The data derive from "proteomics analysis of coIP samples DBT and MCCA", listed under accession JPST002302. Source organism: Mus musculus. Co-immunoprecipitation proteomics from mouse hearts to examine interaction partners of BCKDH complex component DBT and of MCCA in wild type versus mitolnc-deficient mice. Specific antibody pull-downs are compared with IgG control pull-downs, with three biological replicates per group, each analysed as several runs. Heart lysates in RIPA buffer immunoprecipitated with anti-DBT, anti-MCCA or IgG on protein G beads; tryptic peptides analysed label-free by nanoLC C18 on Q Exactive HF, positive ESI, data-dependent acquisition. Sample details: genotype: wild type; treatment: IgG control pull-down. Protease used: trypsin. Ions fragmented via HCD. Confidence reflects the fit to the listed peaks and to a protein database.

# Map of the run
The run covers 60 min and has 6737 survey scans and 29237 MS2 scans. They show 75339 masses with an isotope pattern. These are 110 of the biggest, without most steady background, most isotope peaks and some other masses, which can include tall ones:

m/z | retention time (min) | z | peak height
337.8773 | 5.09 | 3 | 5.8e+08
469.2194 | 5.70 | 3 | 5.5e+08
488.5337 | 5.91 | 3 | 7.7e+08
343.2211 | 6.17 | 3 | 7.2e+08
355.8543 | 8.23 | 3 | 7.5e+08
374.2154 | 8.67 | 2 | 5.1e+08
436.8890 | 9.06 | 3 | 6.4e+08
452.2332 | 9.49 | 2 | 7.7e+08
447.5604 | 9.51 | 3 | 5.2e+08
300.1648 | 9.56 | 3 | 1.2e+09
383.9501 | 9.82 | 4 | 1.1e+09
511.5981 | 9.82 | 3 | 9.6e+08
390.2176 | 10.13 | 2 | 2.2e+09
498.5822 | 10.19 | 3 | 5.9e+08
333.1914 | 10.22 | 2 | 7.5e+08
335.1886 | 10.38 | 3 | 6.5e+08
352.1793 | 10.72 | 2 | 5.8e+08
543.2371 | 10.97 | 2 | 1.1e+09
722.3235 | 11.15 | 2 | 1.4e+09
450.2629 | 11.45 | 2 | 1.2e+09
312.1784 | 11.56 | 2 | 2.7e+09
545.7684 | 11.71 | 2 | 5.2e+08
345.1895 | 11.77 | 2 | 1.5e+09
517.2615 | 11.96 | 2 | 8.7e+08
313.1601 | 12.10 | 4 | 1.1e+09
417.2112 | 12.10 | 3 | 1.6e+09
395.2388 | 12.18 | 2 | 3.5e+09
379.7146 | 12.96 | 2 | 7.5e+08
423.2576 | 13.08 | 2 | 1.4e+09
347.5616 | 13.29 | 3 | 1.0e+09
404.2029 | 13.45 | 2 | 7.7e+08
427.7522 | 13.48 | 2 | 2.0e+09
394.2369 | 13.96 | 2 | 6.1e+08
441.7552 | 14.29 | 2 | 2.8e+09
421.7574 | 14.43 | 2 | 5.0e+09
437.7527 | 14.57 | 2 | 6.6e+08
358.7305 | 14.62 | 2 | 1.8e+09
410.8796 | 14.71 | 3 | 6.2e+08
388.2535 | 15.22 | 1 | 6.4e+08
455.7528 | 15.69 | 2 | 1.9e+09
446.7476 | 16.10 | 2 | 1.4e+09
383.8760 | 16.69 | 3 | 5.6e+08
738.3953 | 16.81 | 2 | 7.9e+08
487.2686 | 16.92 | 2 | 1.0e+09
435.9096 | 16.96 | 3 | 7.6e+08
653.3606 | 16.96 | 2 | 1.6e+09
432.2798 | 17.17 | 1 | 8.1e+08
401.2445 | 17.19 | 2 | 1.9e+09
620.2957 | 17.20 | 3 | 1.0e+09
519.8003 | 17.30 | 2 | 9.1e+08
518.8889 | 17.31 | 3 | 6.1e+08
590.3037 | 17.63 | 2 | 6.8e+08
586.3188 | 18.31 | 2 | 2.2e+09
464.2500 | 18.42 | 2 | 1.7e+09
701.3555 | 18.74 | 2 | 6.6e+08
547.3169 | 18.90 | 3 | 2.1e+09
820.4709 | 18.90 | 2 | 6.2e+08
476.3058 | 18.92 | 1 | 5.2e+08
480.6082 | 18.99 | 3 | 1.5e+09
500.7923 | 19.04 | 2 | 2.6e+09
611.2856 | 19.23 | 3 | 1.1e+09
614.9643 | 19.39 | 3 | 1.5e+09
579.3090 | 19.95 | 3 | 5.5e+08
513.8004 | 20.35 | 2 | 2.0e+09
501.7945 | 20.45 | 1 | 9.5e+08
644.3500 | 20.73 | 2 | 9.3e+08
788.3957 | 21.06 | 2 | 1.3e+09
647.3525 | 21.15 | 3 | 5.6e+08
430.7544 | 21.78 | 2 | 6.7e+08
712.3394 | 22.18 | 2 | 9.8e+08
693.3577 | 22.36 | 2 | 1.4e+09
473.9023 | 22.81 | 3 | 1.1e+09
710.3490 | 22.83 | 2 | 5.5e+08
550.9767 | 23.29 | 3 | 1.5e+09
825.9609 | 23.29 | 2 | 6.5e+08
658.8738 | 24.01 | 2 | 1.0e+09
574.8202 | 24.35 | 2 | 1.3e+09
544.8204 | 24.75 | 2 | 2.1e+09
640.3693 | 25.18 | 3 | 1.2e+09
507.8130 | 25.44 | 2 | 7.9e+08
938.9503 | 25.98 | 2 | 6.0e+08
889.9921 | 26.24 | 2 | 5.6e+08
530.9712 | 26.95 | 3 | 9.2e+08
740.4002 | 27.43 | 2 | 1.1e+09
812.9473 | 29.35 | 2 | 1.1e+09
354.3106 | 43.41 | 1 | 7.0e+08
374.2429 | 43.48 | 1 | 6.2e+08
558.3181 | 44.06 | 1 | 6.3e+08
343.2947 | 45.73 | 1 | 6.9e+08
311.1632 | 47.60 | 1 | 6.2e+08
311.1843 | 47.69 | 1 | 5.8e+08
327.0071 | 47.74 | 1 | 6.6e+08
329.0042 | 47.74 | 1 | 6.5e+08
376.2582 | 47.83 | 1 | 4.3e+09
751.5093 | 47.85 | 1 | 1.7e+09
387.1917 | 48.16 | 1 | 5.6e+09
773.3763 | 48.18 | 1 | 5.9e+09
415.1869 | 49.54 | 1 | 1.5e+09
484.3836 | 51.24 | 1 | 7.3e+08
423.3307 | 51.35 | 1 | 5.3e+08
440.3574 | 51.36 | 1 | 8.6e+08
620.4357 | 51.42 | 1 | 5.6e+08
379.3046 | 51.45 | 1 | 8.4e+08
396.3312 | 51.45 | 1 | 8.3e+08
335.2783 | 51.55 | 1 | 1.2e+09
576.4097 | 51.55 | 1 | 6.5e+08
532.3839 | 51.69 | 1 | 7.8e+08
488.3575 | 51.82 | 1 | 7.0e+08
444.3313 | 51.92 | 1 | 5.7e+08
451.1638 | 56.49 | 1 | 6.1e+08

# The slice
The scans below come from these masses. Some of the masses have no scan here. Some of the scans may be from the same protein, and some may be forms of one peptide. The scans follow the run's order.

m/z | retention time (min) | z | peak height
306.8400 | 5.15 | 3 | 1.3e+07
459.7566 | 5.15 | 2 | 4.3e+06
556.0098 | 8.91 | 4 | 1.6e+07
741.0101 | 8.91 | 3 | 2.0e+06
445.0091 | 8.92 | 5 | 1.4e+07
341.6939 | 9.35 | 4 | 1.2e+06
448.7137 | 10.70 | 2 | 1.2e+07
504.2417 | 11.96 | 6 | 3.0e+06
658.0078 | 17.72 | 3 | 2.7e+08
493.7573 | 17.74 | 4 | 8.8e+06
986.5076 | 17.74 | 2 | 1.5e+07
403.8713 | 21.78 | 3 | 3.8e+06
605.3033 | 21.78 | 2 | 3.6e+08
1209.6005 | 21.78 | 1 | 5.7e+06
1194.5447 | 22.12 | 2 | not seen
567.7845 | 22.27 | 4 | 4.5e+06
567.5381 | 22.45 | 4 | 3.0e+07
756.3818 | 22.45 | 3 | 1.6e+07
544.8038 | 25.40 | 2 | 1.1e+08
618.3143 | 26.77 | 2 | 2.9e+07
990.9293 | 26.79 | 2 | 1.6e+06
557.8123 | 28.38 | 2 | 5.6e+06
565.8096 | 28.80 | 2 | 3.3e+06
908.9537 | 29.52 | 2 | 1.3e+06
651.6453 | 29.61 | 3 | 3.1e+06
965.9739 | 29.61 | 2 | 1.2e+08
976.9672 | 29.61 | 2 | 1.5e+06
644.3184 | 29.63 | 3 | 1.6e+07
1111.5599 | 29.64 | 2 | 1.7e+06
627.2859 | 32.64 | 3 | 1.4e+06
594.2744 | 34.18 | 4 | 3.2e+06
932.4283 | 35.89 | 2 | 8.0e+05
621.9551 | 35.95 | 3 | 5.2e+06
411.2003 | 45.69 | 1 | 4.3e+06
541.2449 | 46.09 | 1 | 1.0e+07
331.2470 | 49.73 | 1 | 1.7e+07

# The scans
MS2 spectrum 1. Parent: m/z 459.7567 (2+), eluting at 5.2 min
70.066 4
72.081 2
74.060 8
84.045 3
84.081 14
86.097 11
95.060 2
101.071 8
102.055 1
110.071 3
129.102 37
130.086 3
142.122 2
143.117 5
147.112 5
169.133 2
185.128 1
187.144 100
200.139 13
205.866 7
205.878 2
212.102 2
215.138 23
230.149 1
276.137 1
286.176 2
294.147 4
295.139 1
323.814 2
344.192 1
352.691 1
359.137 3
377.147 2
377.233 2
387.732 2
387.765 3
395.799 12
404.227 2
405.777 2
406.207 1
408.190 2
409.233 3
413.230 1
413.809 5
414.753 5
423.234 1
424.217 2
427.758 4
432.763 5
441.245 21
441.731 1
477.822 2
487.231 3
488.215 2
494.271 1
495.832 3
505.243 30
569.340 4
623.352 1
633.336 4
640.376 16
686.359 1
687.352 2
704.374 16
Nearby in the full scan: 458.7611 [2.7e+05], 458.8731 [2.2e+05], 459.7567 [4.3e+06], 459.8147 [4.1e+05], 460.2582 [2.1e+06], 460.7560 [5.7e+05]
Assigned peaks:
147.11 y1 +K
294.15 y2 +M(+15.99)
408.19 y3 +N
505.24 y4 +P
633.34 y5 +K
704.37 y6 +A
352.69 y6++
409.23 y7++ +L
215.14 b2 +TL
286.18 b3 +A
129.10 y1-H2O
130.09 y1-NH3
230.15 y2-CH4SO
276.14 y2-H2O
344.19 y3-CH4SO
441.25 y4-CH4SO
487.23 y4-H2O
488.22 y4-NH3
569.34 y5-CH4SO
640.38 y6-CH4SO
687.35 y6-NH3
377.23 y7-CH4SO++
74.06 a1
187.14 a2
427.76 prec-CH4SO++
185.13 internal-LA
200.14 internal-AK
212.10 internal-PN
359.14 internal-PNM(+15.99)
70.07 immonium P
84.08 immonium K-NH3
86.10 immonium L/I
Matches: {"TLAKPNM(+15.99)K": 0.99}
Source protein: Trifunctional enzyme subunit beta, mitochondrial (Hadhb, Q99JY0)

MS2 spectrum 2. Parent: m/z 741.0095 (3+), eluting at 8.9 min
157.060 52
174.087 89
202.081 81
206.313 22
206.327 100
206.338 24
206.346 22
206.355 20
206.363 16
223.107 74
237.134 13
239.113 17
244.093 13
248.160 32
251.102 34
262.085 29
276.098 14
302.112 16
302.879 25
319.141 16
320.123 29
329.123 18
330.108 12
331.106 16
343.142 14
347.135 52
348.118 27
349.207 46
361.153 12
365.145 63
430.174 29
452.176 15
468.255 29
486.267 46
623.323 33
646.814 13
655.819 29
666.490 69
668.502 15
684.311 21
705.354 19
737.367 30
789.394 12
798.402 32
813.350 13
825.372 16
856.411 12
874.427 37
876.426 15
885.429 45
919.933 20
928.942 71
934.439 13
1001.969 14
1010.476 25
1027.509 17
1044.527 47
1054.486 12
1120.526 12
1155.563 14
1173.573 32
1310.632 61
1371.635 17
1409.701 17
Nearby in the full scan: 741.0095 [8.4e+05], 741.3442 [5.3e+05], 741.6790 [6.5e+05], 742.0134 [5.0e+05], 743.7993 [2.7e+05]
Assigned peaks:
248.16 y2 +TK
349.21 y3 +T
486.27 y4 +H
623.32 y5 +H
737.37 y6 +N
874.43 y7 +H
1044.53 y9 +GL
1173.57 y10 +E
1310.63 y11 +H
655.82 y11++
1409.70 y12 +V
705.35 y12++
798.40 y14++ +SV
885.43 y15++ +C(+71.04)
928.94 y16++ +S
1010.48 y17++ +Y
202.08 b2 +NS
365.15 b3 +Y
452.18 b4 +S
468.26 y4-H2O
856.41 y7-H2O
1027.51 y9-NH3
1155.56 y10-H2O
646.81 y11-H2O++
789.39 y14-H2O++
876.43 y15-H2O++
919.93 y16-H2O++
1001.97 y17-NH3++
347.14 b3-H2O
348.12 b3-NH3
174.09 a2
223.11 internal-SY-CO
237.13 internal-VH
239.11 internal-HT
251.10 internal-SY
262.09 internal-SC(+71.04)
343.14 internal-C(+71.04)SV-H2O
361.15 internal-C(+71.04)SV
Matches: {"NSYSC(+71.04)SVVHEGLHNHHTTK": 0.90}
Source protein: Immunoglobulin heavy constant gamma 2A (Ighg2a, P01865) (or a close relative)

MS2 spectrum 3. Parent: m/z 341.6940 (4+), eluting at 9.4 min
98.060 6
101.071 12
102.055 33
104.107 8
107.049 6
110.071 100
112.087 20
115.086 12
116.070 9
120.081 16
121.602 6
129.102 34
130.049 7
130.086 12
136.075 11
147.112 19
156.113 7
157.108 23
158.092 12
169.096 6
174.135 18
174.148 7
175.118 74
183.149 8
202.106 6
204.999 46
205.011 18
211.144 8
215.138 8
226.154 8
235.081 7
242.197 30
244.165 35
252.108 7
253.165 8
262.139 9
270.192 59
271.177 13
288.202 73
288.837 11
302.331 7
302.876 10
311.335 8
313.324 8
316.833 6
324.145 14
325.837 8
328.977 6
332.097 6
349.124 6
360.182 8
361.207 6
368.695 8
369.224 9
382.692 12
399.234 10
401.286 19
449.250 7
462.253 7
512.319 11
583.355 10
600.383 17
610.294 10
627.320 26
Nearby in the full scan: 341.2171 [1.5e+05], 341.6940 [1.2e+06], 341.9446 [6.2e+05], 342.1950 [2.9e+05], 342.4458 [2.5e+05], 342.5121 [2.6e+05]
Assigned peaks:
175.12 y1 +R
288.20 y2 +L
401.29 y3 +L
600.38 y5 +AQ
369.22 y6++ +H
270.19 b2 +RL
399.23 b3 +E
627.32 b5 +NN
382.69 b6++ +H
157.11 y1-H2O
158.09 y1-NH3
271.18 y2-NH3
512.32 y4-NH3
583.36 y5-NH3
253.17 b2-NH3
610.29 b5-NH3
242.20 a2
252.11 internal-NH
101.07 immonium Q
102.06 immonium E
110.07 immonium H
112.09 immonium R-NH3
Matches: {"RLENNHAQLLR": 0.99}
Source protein: Caveolae-associated protein 2 (Cavin2, Q63918)

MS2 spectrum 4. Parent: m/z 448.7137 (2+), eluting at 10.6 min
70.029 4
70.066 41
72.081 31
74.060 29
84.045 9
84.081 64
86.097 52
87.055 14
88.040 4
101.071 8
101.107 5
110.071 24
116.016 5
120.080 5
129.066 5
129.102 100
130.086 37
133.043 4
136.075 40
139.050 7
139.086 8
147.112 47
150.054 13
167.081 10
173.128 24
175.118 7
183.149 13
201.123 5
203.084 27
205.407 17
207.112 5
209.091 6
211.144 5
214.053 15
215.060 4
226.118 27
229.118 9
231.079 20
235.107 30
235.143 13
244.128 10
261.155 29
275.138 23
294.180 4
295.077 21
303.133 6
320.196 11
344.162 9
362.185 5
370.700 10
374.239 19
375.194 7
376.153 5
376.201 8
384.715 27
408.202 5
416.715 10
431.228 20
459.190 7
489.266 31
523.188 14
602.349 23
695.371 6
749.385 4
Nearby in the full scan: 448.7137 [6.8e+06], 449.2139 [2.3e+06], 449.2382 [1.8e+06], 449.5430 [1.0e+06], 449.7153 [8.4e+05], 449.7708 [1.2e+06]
Assigned peaks:
147.11 y1 +K
261.16 y2 +N
374.24 y3 +L
489.27 y4 +D
602.35 y5 +L
749.39 y6 +M(+15.99)
375.19 y6++
295.08 b2 +M(+15.99)M(+15.99)
523.19 b4 +LD
129.10 y1-H2O
130.09 y1-NH3
244.13 y2-NH3
231.08 b2-CH4SO
344.16 b3-CH4SO
459.19 b4-CH4SO
416.72 prec-CH4SO++
376.15 internal-M(+15.99)LD
84.08 immonium K-NH3
86.10 immonium L/I
87.06 immonium N
88.04 immonium D
101.11 immonium K
Matches: {"M(+15.99)M(+15.99)LDLNK": 0.99}
Source protein: Trifunctional enzyme subunit beta, mitochondrial (Hadhb, Q99JY0)

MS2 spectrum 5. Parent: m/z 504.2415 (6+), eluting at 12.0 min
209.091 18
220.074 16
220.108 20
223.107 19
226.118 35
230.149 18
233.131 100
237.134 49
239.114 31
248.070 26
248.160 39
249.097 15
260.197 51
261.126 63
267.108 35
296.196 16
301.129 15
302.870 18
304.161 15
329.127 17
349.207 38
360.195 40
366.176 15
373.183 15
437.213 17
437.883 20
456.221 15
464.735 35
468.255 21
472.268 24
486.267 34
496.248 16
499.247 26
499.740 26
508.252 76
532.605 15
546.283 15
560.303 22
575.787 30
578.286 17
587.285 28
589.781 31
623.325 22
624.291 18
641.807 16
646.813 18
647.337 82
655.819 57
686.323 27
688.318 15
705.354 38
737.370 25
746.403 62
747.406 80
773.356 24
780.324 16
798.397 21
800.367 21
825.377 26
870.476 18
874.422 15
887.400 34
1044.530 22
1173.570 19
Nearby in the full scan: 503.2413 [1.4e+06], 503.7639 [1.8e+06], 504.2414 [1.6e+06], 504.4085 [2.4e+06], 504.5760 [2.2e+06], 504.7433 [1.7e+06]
Compared with scan 2, the neutral mass is about 799.40 Da heavier. The peaks in common include that scan's y5, y6, y7, y9, y10, y11++, y12++ and y14++.
Assigned peaks:
248.16 y2 +TK
349.21 y3 +T
486.27 y4 +H
623.33 y5 +H
737.37 y6 +N
874.42 y7 +H
1044.53 y9 +GL
1173.57 y10 +E
587.29 y10++
655.82 y11++ +H
705.35 y12++ +V
798.40 y14++ +SV
532.61 y14+++
464.74 b7++
508.25 b8++ +S
589.78 b9++ +Y
230.15 y2-H2O
468.26 y4-H2O
578.29 y10-H2O++
646.81 y11-H2O++
226.12 b2-NH3
456.22 b7-NH3++
499.25 b8-H2O++
499.74 b8-NH3++
624.29 b10-H2O++
366.18 internal-VHE
437.21 internal-HEGL
Matches: {"KNWVERN(+0.98)SYSC(+57.02)SVVHEGLHNHHTTK": 0.55, "KN(+0.98)WVERNSYSC(+57.02)SVVHEGLHNHHTTK": 0.40}
These differ only in where the modification sits.
Source protein: Immunoglobulin heavy constant gamma 2A (Ighg2a, P01865) (or a close relative)

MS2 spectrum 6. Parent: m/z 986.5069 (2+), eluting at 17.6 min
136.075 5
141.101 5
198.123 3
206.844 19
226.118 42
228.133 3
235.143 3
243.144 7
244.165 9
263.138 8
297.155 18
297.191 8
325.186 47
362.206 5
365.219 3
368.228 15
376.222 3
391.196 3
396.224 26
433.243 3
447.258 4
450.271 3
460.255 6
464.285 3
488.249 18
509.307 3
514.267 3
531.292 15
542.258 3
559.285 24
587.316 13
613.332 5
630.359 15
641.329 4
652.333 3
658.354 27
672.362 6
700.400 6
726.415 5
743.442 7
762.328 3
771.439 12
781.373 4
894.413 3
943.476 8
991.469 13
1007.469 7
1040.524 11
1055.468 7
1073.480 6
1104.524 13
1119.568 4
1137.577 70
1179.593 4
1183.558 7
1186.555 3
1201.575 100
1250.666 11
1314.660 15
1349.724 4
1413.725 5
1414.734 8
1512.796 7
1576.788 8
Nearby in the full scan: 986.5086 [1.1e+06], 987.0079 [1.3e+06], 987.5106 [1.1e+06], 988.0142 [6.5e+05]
Assigned peaks:
652.33 y5
781.37 y6 +E
1007.47 y8 +PE
1104.52 y9 +P
1201.58 y10 +P
1314.66 y11 +L
1413.73 y12 +V
1576.79 y13 +Y
297.16 b3 +APQ
396.22 b4 +V
559.29 b5 +Y
658.35 b6 +V
771.44 b7 +L
943.48 y8-CH4SO
1040.52 y9-CH4SO
1137.58 y10-CH4SO
1183.56 y10-H2O
1250.67 y11-CH4SO
1349.72 y12-CH4SO
1512.80 y13-CH4SO
542.26 b5-NH3
641.33 b6-NH3
141.10 a2
368.23 a4
531.29 a5
630.36 a6
743.44 a7
325.19 internal-PQV
362.21 internal-VYV
376.22 internal-YVL
391.20 internal-QVY
488.25 internal-PQVY
587.32 internal-PQVYV
700.40 internal-PQVYVL
136.08 immonium Y
1414.73 y12 13C
Matches: {"APQVYVLPPPEEEM(+15.99)TKK": 0.99}
Source protein: Immunoglobulin heavy constant gamma 2A (Ighg2a, P01865) (or a close relative)

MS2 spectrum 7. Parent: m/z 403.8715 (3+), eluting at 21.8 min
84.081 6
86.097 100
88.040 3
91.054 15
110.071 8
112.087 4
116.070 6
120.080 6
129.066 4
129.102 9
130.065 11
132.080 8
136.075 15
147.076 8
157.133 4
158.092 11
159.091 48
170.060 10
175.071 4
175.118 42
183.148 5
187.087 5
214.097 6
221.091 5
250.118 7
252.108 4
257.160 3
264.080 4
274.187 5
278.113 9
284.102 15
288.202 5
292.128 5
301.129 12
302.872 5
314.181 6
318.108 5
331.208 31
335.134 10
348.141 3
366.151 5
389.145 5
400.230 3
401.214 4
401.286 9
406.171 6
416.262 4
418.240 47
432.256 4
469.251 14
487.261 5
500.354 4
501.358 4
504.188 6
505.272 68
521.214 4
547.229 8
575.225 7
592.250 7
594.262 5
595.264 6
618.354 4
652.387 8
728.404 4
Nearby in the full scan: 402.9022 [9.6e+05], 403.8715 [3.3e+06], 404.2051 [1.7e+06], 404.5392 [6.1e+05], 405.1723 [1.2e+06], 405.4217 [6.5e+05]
Assigned peaks:
175.12 y1 +R
274.19 y2 +V
331.21 y3 +G
418.24 y4 +S
505.27 y5 +S
618.35 y6 +L
301.13 b2 +WN
521.21 b4 +YG
592.25 b5 +A
158.09 y1-NH3
257.16 y2-NH3
314.18 y3-NH3
400.23 y4-H2O
401.21 y4-NH3
487.26 y5-H2O
728.40 y8-H2O
284.10 b2-NH3
504.19 b4-NH3
575.23 b5-NH3
129.07 internal-GA
147.08 internal-SS-CO
175.07 internal-SS
221.09 internal-YG
250.12 internal-NY-CO
278.11 internal-NY
292.13 internal-YGA
335.13 internal-NYG
406.17 internal-NYGA
86.10 immonium L/I
112.09 immonium R-NH3
136.08 immonium Y
159.09 immonium W
Matches: {"WNYGALSSGVR": 0.99}
Source protein: Ig gamma-3 chain C region (P03987)
Probable second peptide in the scan: HNNLDLVIIR (3+, m/z 402.90): b2 252.11, y2 288.20, b3 366.15, y3 401.29, y4 500.35, b5 594.26

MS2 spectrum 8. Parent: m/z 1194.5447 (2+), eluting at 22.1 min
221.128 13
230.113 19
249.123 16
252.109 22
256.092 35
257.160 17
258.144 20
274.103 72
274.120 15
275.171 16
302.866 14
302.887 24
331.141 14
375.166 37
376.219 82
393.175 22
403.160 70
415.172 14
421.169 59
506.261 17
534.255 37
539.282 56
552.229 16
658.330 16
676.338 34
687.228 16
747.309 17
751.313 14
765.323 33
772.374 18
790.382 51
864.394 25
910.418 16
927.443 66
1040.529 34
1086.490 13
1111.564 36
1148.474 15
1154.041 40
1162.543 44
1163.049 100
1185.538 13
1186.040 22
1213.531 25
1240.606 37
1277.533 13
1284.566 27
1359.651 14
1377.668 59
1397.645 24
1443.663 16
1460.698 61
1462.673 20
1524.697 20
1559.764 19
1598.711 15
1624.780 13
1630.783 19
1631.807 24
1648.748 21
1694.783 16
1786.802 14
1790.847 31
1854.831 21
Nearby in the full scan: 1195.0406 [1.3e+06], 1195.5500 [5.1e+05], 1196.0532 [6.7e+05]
Assigned peaks: no assignments
Matches: no peptide assigned

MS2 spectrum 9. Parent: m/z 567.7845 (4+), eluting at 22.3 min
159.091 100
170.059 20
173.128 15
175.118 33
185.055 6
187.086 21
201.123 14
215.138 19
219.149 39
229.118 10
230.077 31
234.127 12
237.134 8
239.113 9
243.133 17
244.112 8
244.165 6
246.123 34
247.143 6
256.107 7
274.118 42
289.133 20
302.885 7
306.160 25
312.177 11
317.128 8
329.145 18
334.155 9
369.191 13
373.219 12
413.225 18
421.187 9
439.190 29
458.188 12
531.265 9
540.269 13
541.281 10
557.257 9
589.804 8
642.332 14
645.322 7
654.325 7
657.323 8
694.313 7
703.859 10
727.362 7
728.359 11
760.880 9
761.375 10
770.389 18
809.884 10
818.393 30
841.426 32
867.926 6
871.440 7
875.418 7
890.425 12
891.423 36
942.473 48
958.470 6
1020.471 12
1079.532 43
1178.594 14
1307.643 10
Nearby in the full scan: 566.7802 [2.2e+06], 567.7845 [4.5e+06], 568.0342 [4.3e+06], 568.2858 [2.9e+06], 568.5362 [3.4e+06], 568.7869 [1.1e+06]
Assigned peaks:
175.12 y1 +R
312.18 y2 +H
413.23 y3 +T
541.28 y4 +Q
642.33 y5 +T
770.39 y6 +Q
841.43 y7 +A
942.47 y8 +T
1079.53 y9 +H
540.27 y9++
1178.59 y10 +V
589.80 y10++
1307.64 y11 +E
654.33 y11++
703.86 y12++ +V
760.88 y13++ +N
818.39 y14++ +N(+0.98)
867.93 y15++ +V
201.12 b2 +IS
531.27 y9-H2O++
645.32 y11-H2O++
809.88 y14-NH3++
369.19 b3-H2O
173.13 a2
219.15 internal-FV-CO
229.12 internal-VE
230.08 internal-N(+0.98)N
237.13 internal-VH
239.11 internal-HT
246.12 internal-SW-CO
247.14 internal-FV
256.11 internal-SW-H2O
274.12 internal-SW
306.16 internal-WF-CO
329.15 internal-VN(+0.98)N
334.16 internal-WF
421.19 internal-SWF
458.19 internal-N(+0.98)NVE
159.09 immonium W
761.38 y13++ 13C
Matches: {"ISWFVN(+0.98)NVEVHTAQTQTHR": 0.60, "ISWFVNN(+0.98)VEVHTAQTQTHR": 0.35}
These differ only in where the modification sits.
Source protein: Immunoglobulin heavy constant gamma 2A (Ighg2a, P01865) (or a close relative)

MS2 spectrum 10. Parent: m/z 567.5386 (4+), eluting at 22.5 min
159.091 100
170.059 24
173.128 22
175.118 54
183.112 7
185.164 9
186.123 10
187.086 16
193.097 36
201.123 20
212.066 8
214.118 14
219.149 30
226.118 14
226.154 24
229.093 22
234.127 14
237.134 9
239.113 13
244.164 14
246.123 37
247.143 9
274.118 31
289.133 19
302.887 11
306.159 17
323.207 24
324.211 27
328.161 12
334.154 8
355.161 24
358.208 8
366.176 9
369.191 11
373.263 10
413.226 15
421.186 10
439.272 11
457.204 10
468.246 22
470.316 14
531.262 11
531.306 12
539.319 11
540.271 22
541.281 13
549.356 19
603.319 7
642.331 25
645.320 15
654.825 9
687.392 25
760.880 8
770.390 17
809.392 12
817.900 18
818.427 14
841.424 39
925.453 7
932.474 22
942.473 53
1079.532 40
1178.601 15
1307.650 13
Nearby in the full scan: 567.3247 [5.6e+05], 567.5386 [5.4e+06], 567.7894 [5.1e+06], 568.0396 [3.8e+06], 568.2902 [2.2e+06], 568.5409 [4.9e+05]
Assigned peaks:
175.12 y1 +R
413.23 y3 +TH
541.28 y4 +Q
642.33 y5 +T
770.39 y6 +Q
841.42 y7 +A
942.47 y8 +T
1079.53 y9 +H
540.27 y9++
1178.60 y10 +V
1307.65 y11 +E
760.88 y13++ +NV
817.90 y14++ +N
201.12 b2 +IS
925.45 y8-NH3
531.26 y9-H2O++
645.32 y11-H2O++
809.39 y14-NH3++
183.11 b2-H2O
369.19 b3-H2O
654.83 b11-NH3++
173.13 a2
186.12 internal-VN-CO
214.12 internal-VN
219.15 internal-FV-CO
229.09 internal-NN
237.13 internal-VH
239.11 internal-HT
246.12 internal-SW-CO
247.14 internal-FV
274.12 internal-SW
306.16 internal-WF-CO
328.16 internal-VNN
334.15 internal-WF
366.18 internal-EVH
421.19 internal-SWF
457.20 internal-NNVE
159.09 immonium W
Matches: {"ISWFVNNVEVHTAQTQTHR": 0.99}
Source protein: Immunoglobulin heavy constant gamma 2A (Ighg2a, P01865) (or a close relative)

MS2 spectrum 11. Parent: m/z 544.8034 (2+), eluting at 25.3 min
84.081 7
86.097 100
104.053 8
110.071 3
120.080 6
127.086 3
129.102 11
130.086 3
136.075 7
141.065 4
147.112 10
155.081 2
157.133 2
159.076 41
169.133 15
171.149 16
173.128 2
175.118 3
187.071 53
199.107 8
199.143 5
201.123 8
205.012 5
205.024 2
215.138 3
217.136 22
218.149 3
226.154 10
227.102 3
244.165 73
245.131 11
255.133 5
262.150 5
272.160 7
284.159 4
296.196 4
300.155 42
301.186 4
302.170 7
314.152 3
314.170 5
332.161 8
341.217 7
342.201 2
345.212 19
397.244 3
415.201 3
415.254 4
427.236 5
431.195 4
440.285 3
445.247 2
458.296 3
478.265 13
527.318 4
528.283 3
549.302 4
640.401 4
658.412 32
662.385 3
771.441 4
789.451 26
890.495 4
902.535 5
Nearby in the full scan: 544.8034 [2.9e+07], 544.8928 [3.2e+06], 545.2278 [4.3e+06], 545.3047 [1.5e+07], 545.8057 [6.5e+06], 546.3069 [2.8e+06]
Assigned peaks:
147.11 y1 +K
244.17 y2 +P
345.21 y3 +T
458.30 y4 +L
658.41 y6 +IS
789.45 y7 +M
902.54 y8 +L
187.07 b2 +DA
300.16 b3 +L
431.20 b4 +M
129.10 y1-H2O
130.09 y1-NH3
226.15 y2-H2O
440.29 y4-H2O
527.32 y5-H2O
640.40 y6-H2O
771.44 y7-H2O
159.08 a2
272.16 a3
173.13 internal-IS-CO
199.11 internal-TP
201.12 internal-IS
215.14 internal-LT
217.14 internal-LM-CO
245.13 internal-LM
284.16 internal-SLT-H2O
302.17 internal-SLT
314.15 internal-MIS-H2O
332.16 internal-MIS
415.25 internal-ISLT
445.25 internal-LMIS
84.08 immonium K-NH3
86.10 immonium L/I
104.05 immonium M
Matches: {"DALMISLTPK": 0.99}
Source protein: Ig gamma-3 chain C region (P03987)
Probable second peptide in the scan: VVDLLAPYAK (2+, m/z 544.82): b2 199.14, y2 218.15, b3 314.17, y4 478.27, y5 549.30, y6 662.39, y8 890.50

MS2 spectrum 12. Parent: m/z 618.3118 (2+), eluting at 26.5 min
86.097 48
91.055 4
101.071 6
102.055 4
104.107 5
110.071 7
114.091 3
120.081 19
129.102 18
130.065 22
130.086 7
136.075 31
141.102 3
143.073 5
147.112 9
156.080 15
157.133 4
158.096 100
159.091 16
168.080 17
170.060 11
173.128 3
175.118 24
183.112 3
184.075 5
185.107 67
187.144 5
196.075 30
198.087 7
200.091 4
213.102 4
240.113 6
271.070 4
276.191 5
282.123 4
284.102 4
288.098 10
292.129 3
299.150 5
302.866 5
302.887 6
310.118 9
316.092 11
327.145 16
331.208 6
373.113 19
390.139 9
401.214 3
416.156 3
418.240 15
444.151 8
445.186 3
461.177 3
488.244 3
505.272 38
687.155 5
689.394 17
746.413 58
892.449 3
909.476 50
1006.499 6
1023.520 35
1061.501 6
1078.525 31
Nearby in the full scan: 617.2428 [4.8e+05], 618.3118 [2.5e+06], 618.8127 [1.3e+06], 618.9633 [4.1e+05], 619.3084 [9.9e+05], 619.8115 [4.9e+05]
Compared with scan 7, the neutral mass is about 26.02 Da heavier. Shared peaks include scan 7's y1, y3, y4 and y5. Moved by the same mass: that scan's b2 to 327.15.
Assigned peaks:
175.12 y1 +R
331.21 y3 +GV
418.24 y4 +S
505.27 y5 +S
689.39 y7 +AL
746.41 y8 +G
909.48 y9 +Y
1023.52 y10 +N
213.10 b1 +(+26.02)-W
327.15 b2 +N
1061.50 b10
401.21 y4-NH3
488.24 y5-NH3
892.45 y9-NH3
1006.50 y10-NH3
310.12 b2-NH3
185.11 a1
299.15 a2
292.13 internal-YGA
86.10 immonium L/I
136.08 immonium Y
159.09 immonium W
Matches: {"(+26.02)-WNYGALSSGVR": 0.80}
Source protein: Ig gamma-3 chain C region (P03987), if the peptide is right

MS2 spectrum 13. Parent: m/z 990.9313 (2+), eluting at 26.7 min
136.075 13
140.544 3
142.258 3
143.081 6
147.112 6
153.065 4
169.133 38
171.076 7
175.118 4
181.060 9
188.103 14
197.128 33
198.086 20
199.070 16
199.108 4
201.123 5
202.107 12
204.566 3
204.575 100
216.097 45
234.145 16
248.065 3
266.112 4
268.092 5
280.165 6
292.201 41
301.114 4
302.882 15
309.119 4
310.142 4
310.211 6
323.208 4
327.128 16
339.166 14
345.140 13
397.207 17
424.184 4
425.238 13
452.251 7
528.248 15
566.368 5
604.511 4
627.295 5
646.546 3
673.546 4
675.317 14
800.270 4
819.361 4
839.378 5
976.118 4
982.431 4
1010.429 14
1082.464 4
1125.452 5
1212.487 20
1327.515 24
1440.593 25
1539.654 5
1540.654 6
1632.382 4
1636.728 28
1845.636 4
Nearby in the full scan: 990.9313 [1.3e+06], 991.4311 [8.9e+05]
Assigned peaks:
147.11 y1 +K
234.15 y2 +S
397.21 y3 +Y
528.25 y4 +M
675.32 y5 +F
1010.43 y8 +GS(+27.99)Y
1125.45 y9 +D
1212.49 y10 +S
1327.52 y11 +D
1440.59 y12 +L
1539.65 y13 +V
1636.73 y14 +P
216.10 b2 +NT
345.14 b3 +E
198.09 b2-H2O
199.07 b2-NH3
327.13 b3-H2O
424.18 b4-H2O
839.38 b8-NH3
188.10 a2
169.13 internal-PV-CO
197.13 internal-PV
310.21 internal-PVL
425.24 internal-PVLD
627.30 internal-PVLDSD
136.08 immonium Y
1540.65 y13 13C
Matches: {"NTEPVLDSDGS(+27.99)YFMYSK": 0.85}
Source protein: Immunoglobulin heavy constant gamma 2A (Ighg2a, P01865) (or a close relative)

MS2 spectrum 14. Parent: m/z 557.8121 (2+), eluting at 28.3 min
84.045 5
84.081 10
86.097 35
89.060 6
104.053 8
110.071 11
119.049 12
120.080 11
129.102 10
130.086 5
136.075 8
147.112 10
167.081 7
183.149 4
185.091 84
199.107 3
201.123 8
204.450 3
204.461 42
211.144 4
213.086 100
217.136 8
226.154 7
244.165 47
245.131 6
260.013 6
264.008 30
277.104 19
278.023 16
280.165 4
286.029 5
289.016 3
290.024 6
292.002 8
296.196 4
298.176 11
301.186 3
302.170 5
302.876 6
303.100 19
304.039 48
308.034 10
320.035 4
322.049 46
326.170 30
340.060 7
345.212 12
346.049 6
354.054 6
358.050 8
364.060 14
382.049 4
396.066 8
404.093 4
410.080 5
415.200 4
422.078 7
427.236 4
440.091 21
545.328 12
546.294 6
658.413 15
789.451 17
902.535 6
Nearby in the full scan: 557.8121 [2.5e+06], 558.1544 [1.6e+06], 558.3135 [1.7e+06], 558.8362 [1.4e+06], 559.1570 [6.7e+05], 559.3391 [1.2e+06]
Compared with scan 11, this peptide measures about 26.02 Da heavier. Shared peaks include that scan's y1, y2, y3, y6, y7 and y8. Moved by the same mass: scan 11's b2 to 213.09, b3 to 326.17.
Assigned peaks:
147.11 y1 +K
244.17 y2 +P
345.21 y3 +T
545.33 y5 +SL
658.41 y6 +I
789.45 y7 +M
902.54 y8 +L
213.09 b2 +(+26.02)-DA
326.17 b3 +L
129.10 y1-H2O
130.09 y1-NH3
226.15 y2-H2O
185.09 a2
298.18 a3
199.11 internal-TP
201.12 internal-IS
217.14 internal-LM-CO
245.13 internal-LM
302.17 internal-SLT
84.08 immonium K-NH3
86.10 immonium L/I
104.05 immonium M
Matches: {"(+26.02)-DALMISLTPK": 0.85}
Source protein: Ig gamma-3 chain C region (P03987)

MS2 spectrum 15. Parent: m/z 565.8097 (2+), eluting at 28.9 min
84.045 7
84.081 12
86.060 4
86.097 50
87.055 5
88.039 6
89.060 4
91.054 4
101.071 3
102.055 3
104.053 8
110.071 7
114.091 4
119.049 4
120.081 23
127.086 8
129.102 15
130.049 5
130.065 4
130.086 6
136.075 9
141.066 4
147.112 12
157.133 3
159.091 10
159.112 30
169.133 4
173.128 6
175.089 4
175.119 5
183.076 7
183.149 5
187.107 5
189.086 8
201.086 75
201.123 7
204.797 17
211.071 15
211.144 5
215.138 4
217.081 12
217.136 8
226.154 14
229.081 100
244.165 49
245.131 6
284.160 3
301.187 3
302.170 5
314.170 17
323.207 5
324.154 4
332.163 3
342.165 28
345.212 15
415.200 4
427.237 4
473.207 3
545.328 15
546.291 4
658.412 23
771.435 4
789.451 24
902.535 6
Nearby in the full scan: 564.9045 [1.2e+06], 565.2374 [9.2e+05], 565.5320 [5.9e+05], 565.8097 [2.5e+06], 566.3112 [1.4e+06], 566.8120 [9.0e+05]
Against scan 11, this peptide measures about 42.01 Da heavier. The peaks in common include scan 11's y1, y2, y3, y6, y7 and y8. Shifted by that mass: scan 11's b2 to 229.08, b3 to 342.17, b4 to 473.21.
Assigned peaks:
147.11 y1 +K
244.17 y2 +P
345.21 y3 +T
545.33 y5 +SL
658.41 y6 +I
789.45 y7 +M
902.54 y8 +L
229.08 b2 +(+42.01)-DA
342.17 b3 +L
473.21 b4 +M
129.10 y1-H2O
130.09 y1-NH3
226.15 y2-H2O
771.44 y7-H2O
211.07 b2-H2O
324.15 b3-H2O
130.05 a1
201.09 a2
314.17 a3
173.13 internal-IS-CO
201.12 internal-IS
215.14 internal-LT
217.14 internal-LM-CO
245.13 internal-LM
284.16 internal-SLT-H2O
302.17 internal-SLT
332.16 internal-MIS
84.08 immonium K-NH3
86.10 immonium L/I
88.04 immonium D
104.05 immonium M
Matches: {"(+42.01)-DALMISLTPK": 0.75}
Source protein: Ig gamma-3 chain C region (P03987), if the peptide is right

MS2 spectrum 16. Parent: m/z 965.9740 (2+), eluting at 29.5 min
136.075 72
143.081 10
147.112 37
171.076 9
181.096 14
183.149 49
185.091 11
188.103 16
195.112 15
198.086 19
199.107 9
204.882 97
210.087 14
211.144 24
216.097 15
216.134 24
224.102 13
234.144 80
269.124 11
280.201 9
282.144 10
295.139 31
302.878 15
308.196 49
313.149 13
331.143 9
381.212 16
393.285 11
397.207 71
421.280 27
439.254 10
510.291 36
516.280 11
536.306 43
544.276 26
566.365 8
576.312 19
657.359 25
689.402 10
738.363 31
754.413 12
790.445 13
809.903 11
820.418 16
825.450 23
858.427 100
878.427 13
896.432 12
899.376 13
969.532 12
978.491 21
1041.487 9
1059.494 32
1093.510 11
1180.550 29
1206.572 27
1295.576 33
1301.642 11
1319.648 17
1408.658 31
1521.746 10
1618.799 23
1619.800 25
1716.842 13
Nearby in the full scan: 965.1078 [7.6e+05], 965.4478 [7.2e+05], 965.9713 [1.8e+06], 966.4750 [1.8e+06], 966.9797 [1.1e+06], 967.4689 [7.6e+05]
Assigned peaks:
147.11 y1 +K
234.14 y2 +S
397.21 y3 +Y
510.29 y4 +L
657.36 y5 +F
820.42 y6 +Y
978.49 y8 +GT
1093.51 y9 +D
1180.55 y10 +S
1295.58 y11 +D
1408.66 y12 +L
1521.75 y13 +I
1618.80 y14 +P
809.90 y14++
858.43 y15++ +P
216.10 b2 +NT
313.15 b3 +P
216.13 y2-H2O
198.09 b2-H2O
295.14 b3-H2O
188.10 a2
181.10 internal-TP-H2O
183.15 internal-PI-CO
195.11 internal-PP
199.11 internal-TP
211.14 internal-PI
308.20 internal-PPI
421.28 internal-PPIL
439.25 internal-PILD
536.31 internal-PPILD
136.08 immonium Y
1619.80 y14 13C
Matches: {"NTPPILDSDGTYFLYSK": 0.99}
Source protein: Ig gamma-3 chain C region (P03987)

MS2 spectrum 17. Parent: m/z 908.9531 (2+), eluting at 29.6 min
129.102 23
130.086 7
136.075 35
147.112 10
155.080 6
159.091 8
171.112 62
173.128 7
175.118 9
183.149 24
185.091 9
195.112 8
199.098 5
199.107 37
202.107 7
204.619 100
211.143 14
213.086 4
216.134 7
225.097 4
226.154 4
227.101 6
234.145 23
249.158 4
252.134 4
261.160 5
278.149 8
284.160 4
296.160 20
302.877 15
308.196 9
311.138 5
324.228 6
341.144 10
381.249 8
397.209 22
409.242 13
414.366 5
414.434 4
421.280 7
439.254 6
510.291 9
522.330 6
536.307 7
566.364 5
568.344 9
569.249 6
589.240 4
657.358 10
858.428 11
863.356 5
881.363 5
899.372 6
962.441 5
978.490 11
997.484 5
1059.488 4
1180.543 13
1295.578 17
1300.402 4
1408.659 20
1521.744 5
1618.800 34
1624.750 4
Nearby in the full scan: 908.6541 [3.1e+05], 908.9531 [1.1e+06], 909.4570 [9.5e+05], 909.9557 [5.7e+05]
Compared with scan 16, the neutral mass is about 114.04 Da lighter. Recurring here: that scan's y5, y8, y10, y11, y12, y13, y14 and y15++. Moved by the same mass: that scan's b3 to 199.11 (b2 here).
Assigned peaks:
147.11 y1 +K
234.15 y2 +S
397.21 y3 +Y
510.29 y4 +L
657.36 y5 +F
978.49 y8 +GTY
1180.54 y10 +SD
1295.58 y11 +D
1408.66 y12 +L
1521.74 y13 +I
1618.80 y14 +P
858.43 y15++ +P
199.11 b2 +TP
296.16 b3 +P
409.24 b4 +I
522.33 b5 +L
997.48 b10
129.10 y1-H2O
130.09 y1-NH3
216.13 y2-H2O
278.15 b3-H2O
171.11 a2
381.25 a4
183.15 internal-PI-CO
195.11 internal-PP
211.14 internal-PI
261.16 internal-FL
308.20 internal-PPI
311.14 internal-YF
324.23 internal-PIL
421.28 internal-PPIL
439.25 internal-PILD
536.31 internal-PPILD
136.08 immonium Y
Matches: {"TPPILDSDGTYFLYSK": 0.99}
Source protein: Ig gamma-3 chain C region (P03987)

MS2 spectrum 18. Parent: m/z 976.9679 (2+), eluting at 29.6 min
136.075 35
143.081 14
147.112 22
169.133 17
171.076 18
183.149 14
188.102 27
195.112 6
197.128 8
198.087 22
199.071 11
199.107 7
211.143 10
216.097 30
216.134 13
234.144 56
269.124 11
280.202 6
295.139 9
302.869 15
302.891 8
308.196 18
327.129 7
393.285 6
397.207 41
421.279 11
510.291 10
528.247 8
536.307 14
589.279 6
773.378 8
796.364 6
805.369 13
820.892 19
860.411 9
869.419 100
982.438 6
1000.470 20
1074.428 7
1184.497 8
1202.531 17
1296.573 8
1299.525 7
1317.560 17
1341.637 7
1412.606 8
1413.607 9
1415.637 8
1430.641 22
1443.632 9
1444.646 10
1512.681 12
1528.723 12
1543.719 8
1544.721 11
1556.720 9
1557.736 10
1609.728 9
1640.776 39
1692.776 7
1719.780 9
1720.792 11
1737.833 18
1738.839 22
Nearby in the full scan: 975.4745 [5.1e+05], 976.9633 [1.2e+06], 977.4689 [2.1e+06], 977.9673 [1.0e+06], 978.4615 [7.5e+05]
Relative to scan 16, this peptide measures about 21.99 Da heavier. The peaks in common include that scan's b2, y1, y2, y3 and y4. Moved by the same mass, divided by the ion's charge: scan 16's y11 to 1317.56, y12 to 1430.64, y13 to 1543.72, y14 to 1640.78, y14++ to 820.89.
Assigned peaks:
147.11 y1 +K
234.14 y2 +S
397.21 y3 +Y
510.29 y4 +L
1317.56 y11
1430.64 y12 +L
1543.72 y13 +I
1640.78 y14 +P
820.89 y14++
1737.83 y15 +P
869.42 y15++
216.10 b2 +NT
773.38 b7
860.41 b8 +S
1296.57 b12
1443.63 b13 +F
1556.72 b14 +L
1719.78 b15 +Y
216.13 y2-H2O
1413.61 y12-NH3
1720.79 y15-NH3
198.09 b2-H2O
199.07 b2-NH3
295.14 b3-H2O
188.10 a2
1415.64 a13
1528.72 a14
183.15 internal-PI-CO
195.11 internal-PP
199.11 internal-TP
211.14 internal-PI
308.20 internal-PPI
421.28 internal-PPIL
136.08 immonium Y
1444.65 b13 13C
1544.72 y13 13C
1557.74 b14 13C
1738.84 y15 13C
Matches: {"NTPPILDSDGTYFLYSK with a sodium ion in place of a proton (+21.982 Da) (unlocalised)": 0.90}
Source protein: Ig gamma-3 chain C region (P03987)

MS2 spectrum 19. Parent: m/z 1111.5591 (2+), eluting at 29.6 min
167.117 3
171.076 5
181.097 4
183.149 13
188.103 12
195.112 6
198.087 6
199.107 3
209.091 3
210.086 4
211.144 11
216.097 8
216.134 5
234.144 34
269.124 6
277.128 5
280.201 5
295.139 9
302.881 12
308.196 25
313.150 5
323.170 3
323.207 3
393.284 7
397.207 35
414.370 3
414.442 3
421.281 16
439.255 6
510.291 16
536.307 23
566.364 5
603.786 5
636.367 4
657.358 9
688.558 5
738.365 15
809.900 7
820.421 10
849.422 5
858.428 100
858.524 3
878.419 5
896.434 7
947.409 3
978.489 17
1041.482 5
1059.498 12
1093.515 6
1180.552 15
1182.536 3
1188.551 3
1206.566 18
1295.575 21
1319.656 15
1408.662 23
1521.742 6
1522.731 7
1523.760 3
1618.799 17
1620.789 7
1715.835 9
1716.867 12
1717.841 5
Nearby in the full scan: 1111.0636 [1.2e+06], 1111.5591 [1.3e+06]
Relative to scan 16, this peptide measures about 291.17 Da heavier. Recurring here: that scan's y9, y10, y11, y12, y13, y14, y14++ and y15++.
Assigned peaks:
234.14 y2 +SK
397.21 y3 +Y
510.29 y4 +L
657.36 y5 +F
820.42 y6 +Y
978.49 y8 +GT
1093.52 y9 +D
1180.55 y10 +S
1295.58 y11 +D
1408.66 y12 +L
1521.74 y13 +I
1618.80 y14 +P
809.90 y14++
1715.84 y15 +P
858.43 y15++
216.13 y2-H2O
849.42 y15-H2O++
167.12 internal-PP-CO
181.10 internal-TP-H2O
183.15 internal-PI-CO
188.10 internal-NT-CO
195.11 internal-PP
198.09 internal-NT-H2O
199.11 internal-TP
211.14 internal-PI
216.10 internal-NT
295.14 internal-NTP-H2O
308.20 internal-PPI
313.15 internal-NTP
421.28 internal-PPIL
439.26 internal-PILD
536.31 internal-PPILD
Matches: {"YKNTPPILDSDGTYFLYSK": 0.99}
Source protein: Ig gamma-3 chain C region (P03987)

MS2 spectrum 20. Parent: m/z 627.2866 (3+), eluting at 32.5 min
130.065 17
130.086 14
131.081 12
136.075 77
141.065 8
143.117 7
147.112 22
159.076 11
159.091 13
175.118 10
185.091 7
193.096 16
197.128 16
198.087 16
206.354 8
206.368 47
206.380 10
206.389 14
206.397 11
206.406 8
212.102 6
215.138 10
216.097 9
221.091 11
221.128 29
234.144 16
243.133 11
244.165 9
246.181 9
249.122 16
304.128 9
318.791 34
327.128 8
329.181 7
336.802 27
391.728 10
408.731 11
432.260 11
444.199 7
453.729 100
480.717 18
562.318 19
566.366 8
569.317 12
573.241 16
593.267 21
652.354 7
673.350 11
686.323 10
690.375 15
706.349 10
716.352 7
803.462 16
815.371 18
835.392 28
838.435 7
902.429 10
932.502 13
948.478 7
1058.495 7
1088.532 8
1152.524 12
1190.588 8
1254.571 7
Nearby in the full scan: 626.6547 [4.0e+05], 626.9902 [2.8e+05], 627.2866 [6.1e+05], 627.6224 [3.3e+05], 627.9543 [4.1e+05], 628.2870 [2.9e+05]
Assigned peaks:
147.11 y1 +K
246.18 y2 +V
432.26 y3 +W
569.32 y4 +H
716.35 y5 +M(+15.99)
902.43 y6 +W
1152.52 y8 +SY
159.08 b2 +AS
216.10 b3 +G
130.09 y1-NH3
652.35 y5-CH4SO
838.44 y6-CH4SO
1088.53 y8-CH4SO
141.07 b2-H2O
198.09 b3-H2O
131.08 a2
136.08 immonium Y
159.09 immonium W
Matches: {"ASGYTFTSYWM(+15.99)HWVK": 0.99}
Source protein: Ig heavy chain V region 1-72 (Ighv1-72, P06328) (or a close relative)

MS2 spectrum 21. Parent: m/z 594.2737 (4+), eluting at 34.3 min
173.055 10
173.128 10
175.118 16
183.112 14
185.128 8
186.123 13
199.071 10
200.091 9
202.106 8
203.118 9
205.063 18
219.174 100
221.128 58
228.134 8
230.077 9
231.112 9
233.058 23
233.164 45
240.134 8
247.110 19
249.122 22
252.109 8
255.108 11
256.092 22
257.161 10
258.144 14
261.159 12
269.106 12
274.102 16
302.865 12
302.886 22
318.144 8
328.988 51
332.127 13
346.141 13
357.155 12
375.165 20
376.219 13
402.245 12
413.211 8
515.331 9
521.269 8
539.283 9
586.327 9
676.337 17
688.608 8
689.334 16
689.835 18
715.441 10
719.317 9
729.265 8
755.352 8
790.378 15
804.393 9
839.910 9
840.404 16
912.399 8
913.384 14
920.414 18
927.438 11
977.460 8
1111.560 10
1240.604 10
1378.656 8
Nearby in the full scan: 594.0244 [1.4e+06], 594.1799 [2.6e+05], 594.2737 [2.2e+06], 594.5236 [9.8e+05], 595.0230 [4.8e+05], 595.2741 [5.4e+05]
Assigned peaks:
376.22 y3 +TQK
539.28 y4 +Y
676.34 y5 +H
790.38 y6 +N
927.44 y7 +H
1111.56 y9 +AL
1240.60 y10 +E
689.33 y11++ +H
804.39 y13++ +VM
173.06 b2 +GD
257.16 y2-H2O
258.14 y2-NH3
521.27 y4-H2O
689.84 y11++ 13C
Matches: {"GDVFTC(+57.02)SVMHEALHNHYTQK": 0.90}

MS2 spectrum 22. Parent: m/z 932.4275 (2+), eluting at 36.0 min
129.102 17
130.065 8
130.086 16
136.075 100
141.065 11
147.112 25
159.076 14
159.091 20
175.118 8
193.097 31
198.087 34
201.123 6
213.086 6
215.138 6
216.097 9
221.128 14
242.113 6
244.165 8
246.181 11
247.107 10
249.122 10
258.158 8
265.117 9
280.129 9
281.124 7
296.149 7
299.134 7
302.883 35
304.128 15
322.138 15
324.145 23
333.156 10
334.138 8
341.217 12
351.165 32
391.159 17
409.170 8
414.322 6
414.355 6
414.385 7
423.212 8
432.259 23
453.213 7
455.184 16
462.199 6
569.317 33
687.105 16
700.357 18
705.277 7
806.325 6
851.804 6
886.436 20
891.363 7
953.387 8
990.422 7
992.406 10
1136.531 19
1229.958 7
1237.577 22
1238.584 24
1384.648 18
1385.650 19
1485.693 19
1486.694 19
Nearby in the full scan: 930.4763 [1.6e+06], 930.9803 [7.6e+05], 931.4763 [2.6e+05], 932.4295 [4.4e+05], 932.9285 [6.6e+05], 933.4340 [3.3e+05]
Relative to scan 20, this peptide measures about 16.00 Da lighter. Recurring here: that scan's b2, b3, y1, y2, y3 and y4. Moved by the same mass: that scan's y5 to 700.36, y6 to 886.44, y8 to 1136.53.
Assigned peaks:
147.11 y1 +K
246.18 y2 +V
432.26 y3 +W
569.32 y4 +H
700.36 y5 +M
886.44 y6 +W
1136.53 y8 +SY
1237.58 y9 +T
1384.65 y10 +F
1485.69 y11 +T
159.08 b2 +AS
216.10 b3 +G
129.10 y1-H2O
130.09 y1-NH3
141.07 b2-H2O
198.09 b3-H2O
462.20 b5-H2O
221.13 internal-TF-CO
247.11 internal-YT-H2O
249.12 internal-TF
265.12 internal-YT
296.15 internal-HW-CO
304.13 internal-GYT-H2O
322.14 internal-GYT
324.15 internal-HW
409.17 internal-SGYT
423.21 internal-HWV
455.18 internal-WMH
136.08 immonium Y
159.09 immonium W
1238.58 y9 13C
1385.65 y10 13C
1486.69 y11 13C
Matches: {"ASGYTFTSYWMHWVK": 0.99}
Source protein: Ig heavy chain V region 1-72 (Ighv1-72, P06328) (or a close relative)

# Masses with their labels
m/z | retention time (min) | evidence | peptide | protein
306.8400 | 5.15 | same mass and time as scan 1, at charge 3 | TLAKPNM(+15.99)K | Hadhb
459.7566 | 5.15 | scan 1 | TLAKPNM(+15.99)K | Hadhb
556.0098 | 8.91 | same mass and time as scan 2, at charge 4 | NSYSC(+71.04)SVVHEGLHNHHTTK | Ighg2a (or a close relative)
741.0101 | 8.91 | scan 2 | NSYSC(+71.04)SVVHEGLHNHHTTK | Ighg2a (or a close relative)
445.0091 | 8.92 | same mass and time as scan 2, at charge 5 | NSYSC(+71.04)SVVHEGLHNHHTTK | Ighg2a (or a close relative)
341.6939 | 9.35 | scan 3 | RLENNHAQLLR | Cavin2
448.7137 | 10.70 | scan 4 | M(+15.99)M(+15.99)LDLNK | Hadhb
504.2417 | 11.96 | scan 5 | KNWVERN(+0.98)SYSC(+57.02)SVVHEGLHNHHTTK (site uncertain) | Ighg2a (or a close relative)
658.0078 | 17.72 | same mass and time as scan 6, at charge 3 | APQVYVLPPPEEEM(+15.99)TKK | Ighg2a (or a close relative)
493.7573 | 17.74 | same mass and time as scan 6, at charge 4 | APQVYVLPPPEEEM(+15.99)TKK | Ighg2a (or a close relative)
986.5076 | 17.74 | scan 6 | APQVYVLPPPEEEM(+15.99)TKK | Ighg2a (or a close relative)
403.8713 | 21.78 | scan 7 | WNYGALSSGVR | Ig gamma-3 chain C region (P03987)
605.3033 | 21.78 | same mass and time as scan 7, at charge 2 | WNYGALSSGVR | Ig gamma-3 chain C region (P03987)
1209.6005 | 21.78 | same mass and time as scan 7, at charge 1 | WNYGALSSGVR | Ig gamma-3 chain C region (P03987)
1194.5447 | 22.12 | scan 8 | unlabelled | -
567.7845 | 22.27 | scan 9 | ISWFVN(+0.98)NVEVHTAQTQTHR (site uncertain) | Ighg2a (or a close relative)
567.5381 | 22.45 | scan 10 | ISWFVNNVEVHTAQTQTHR | Ighg2a (or a close relative)
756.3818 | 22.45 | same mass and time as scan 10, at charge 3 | ISWFVNNVEVHTAQTQTHR | Ighg2a (or a close relative)
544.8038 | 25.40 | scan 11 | DALMISLTPK | Ig gamma-3 chain C region (P03987)
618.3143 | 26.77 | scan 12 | (+26.02)-WNYGALSSGVR (uncertain) | Ig gamma-3 chain C region (P03987), if the peptide is right
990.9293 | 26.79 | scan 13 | NTEPVLDSDGS(+27.99)YFMYSK | Ighg2a (or a close relative)
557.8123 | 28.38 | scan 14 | (+26.02)-DALMISLTPK | Ig gamma-3 chain C region (P03987)
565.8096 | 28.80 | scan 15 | (+42.01)-DALMISLTPK (uncertain) | Ig gamma-3 chain C region (P03987), if the peptide is right
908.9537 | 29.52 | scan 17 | TPPILDSDGTYFLYSK | Ig gamma-3 chain C region (P03987)
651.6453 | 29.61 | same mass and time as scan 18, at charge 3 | NTPPILDSDGTYFLYSK with a sodium ion in place of a proton (+21.982 Da); the site is not settled | Ig gamma-3 chain C region (P03987)
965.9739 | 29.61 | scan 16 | NTPPILDSDGTYFLYSK | Ig gamma-3 chain C region (P03987)
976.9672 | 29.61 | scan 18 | NTPPILDSDGTYFLYSK with a sodium ion in place of a proton (+21.982 Da); the site is not settled | Ig gamma-3 chain C region (P03987)
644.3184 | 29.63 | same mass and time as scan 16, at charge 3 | NTPPILDSDGTYFLYSK | Ig gamma-3 chain C region (P03987)
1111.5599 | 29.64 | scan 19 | YKNTPPILDSDGTYFLYSK | Ig gamma-3 chain C region (P03987)
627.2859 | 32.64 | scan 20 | ASGYTFTSYWM(+15.99)HWVK | Ighv1-72 (or a close relative)
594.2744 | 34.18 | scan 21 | GDVFTC(+57.02)SVMHEALHNHYTQK | -
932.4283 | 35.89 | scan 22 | ASGYTFTSYWMHWVK | Ighv1-72 (or a close relative)
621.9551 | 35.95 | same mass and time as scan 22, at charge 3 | ASGYTFTSYWMHWVK | Ighv1-72 (or a close relative)
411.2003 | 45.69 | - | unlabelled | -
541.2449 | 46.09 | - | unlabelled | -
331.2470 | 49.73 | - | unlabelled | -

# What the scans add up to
- Scans 1 and 4: 2 peptides of Trifunctional enzyme subunit beta, mitochondrial (Hadhb, Q99JY0). These scans cover residues 46-53 and 183-189 of its 475 residues.
- Scans 2, 5, 6, 9, 10 and 13: 5 peptides of Immunoglobulin heavy constant gamma 2A (Ighg2a, P01865). These scans cover residues 157-175, 227-243, 275-291 and 297-321 of its 398 residues. Each could also come from a close relative.
- Scans 7, 11, 14, 16, 17, 18 and 19: 5 peptides of Ig gamma-3 chain C region (P03987). These scans cover residues 40-50, 131-140 and 273-291 of its 398 residues. Scans 12 and 15 may belong here too.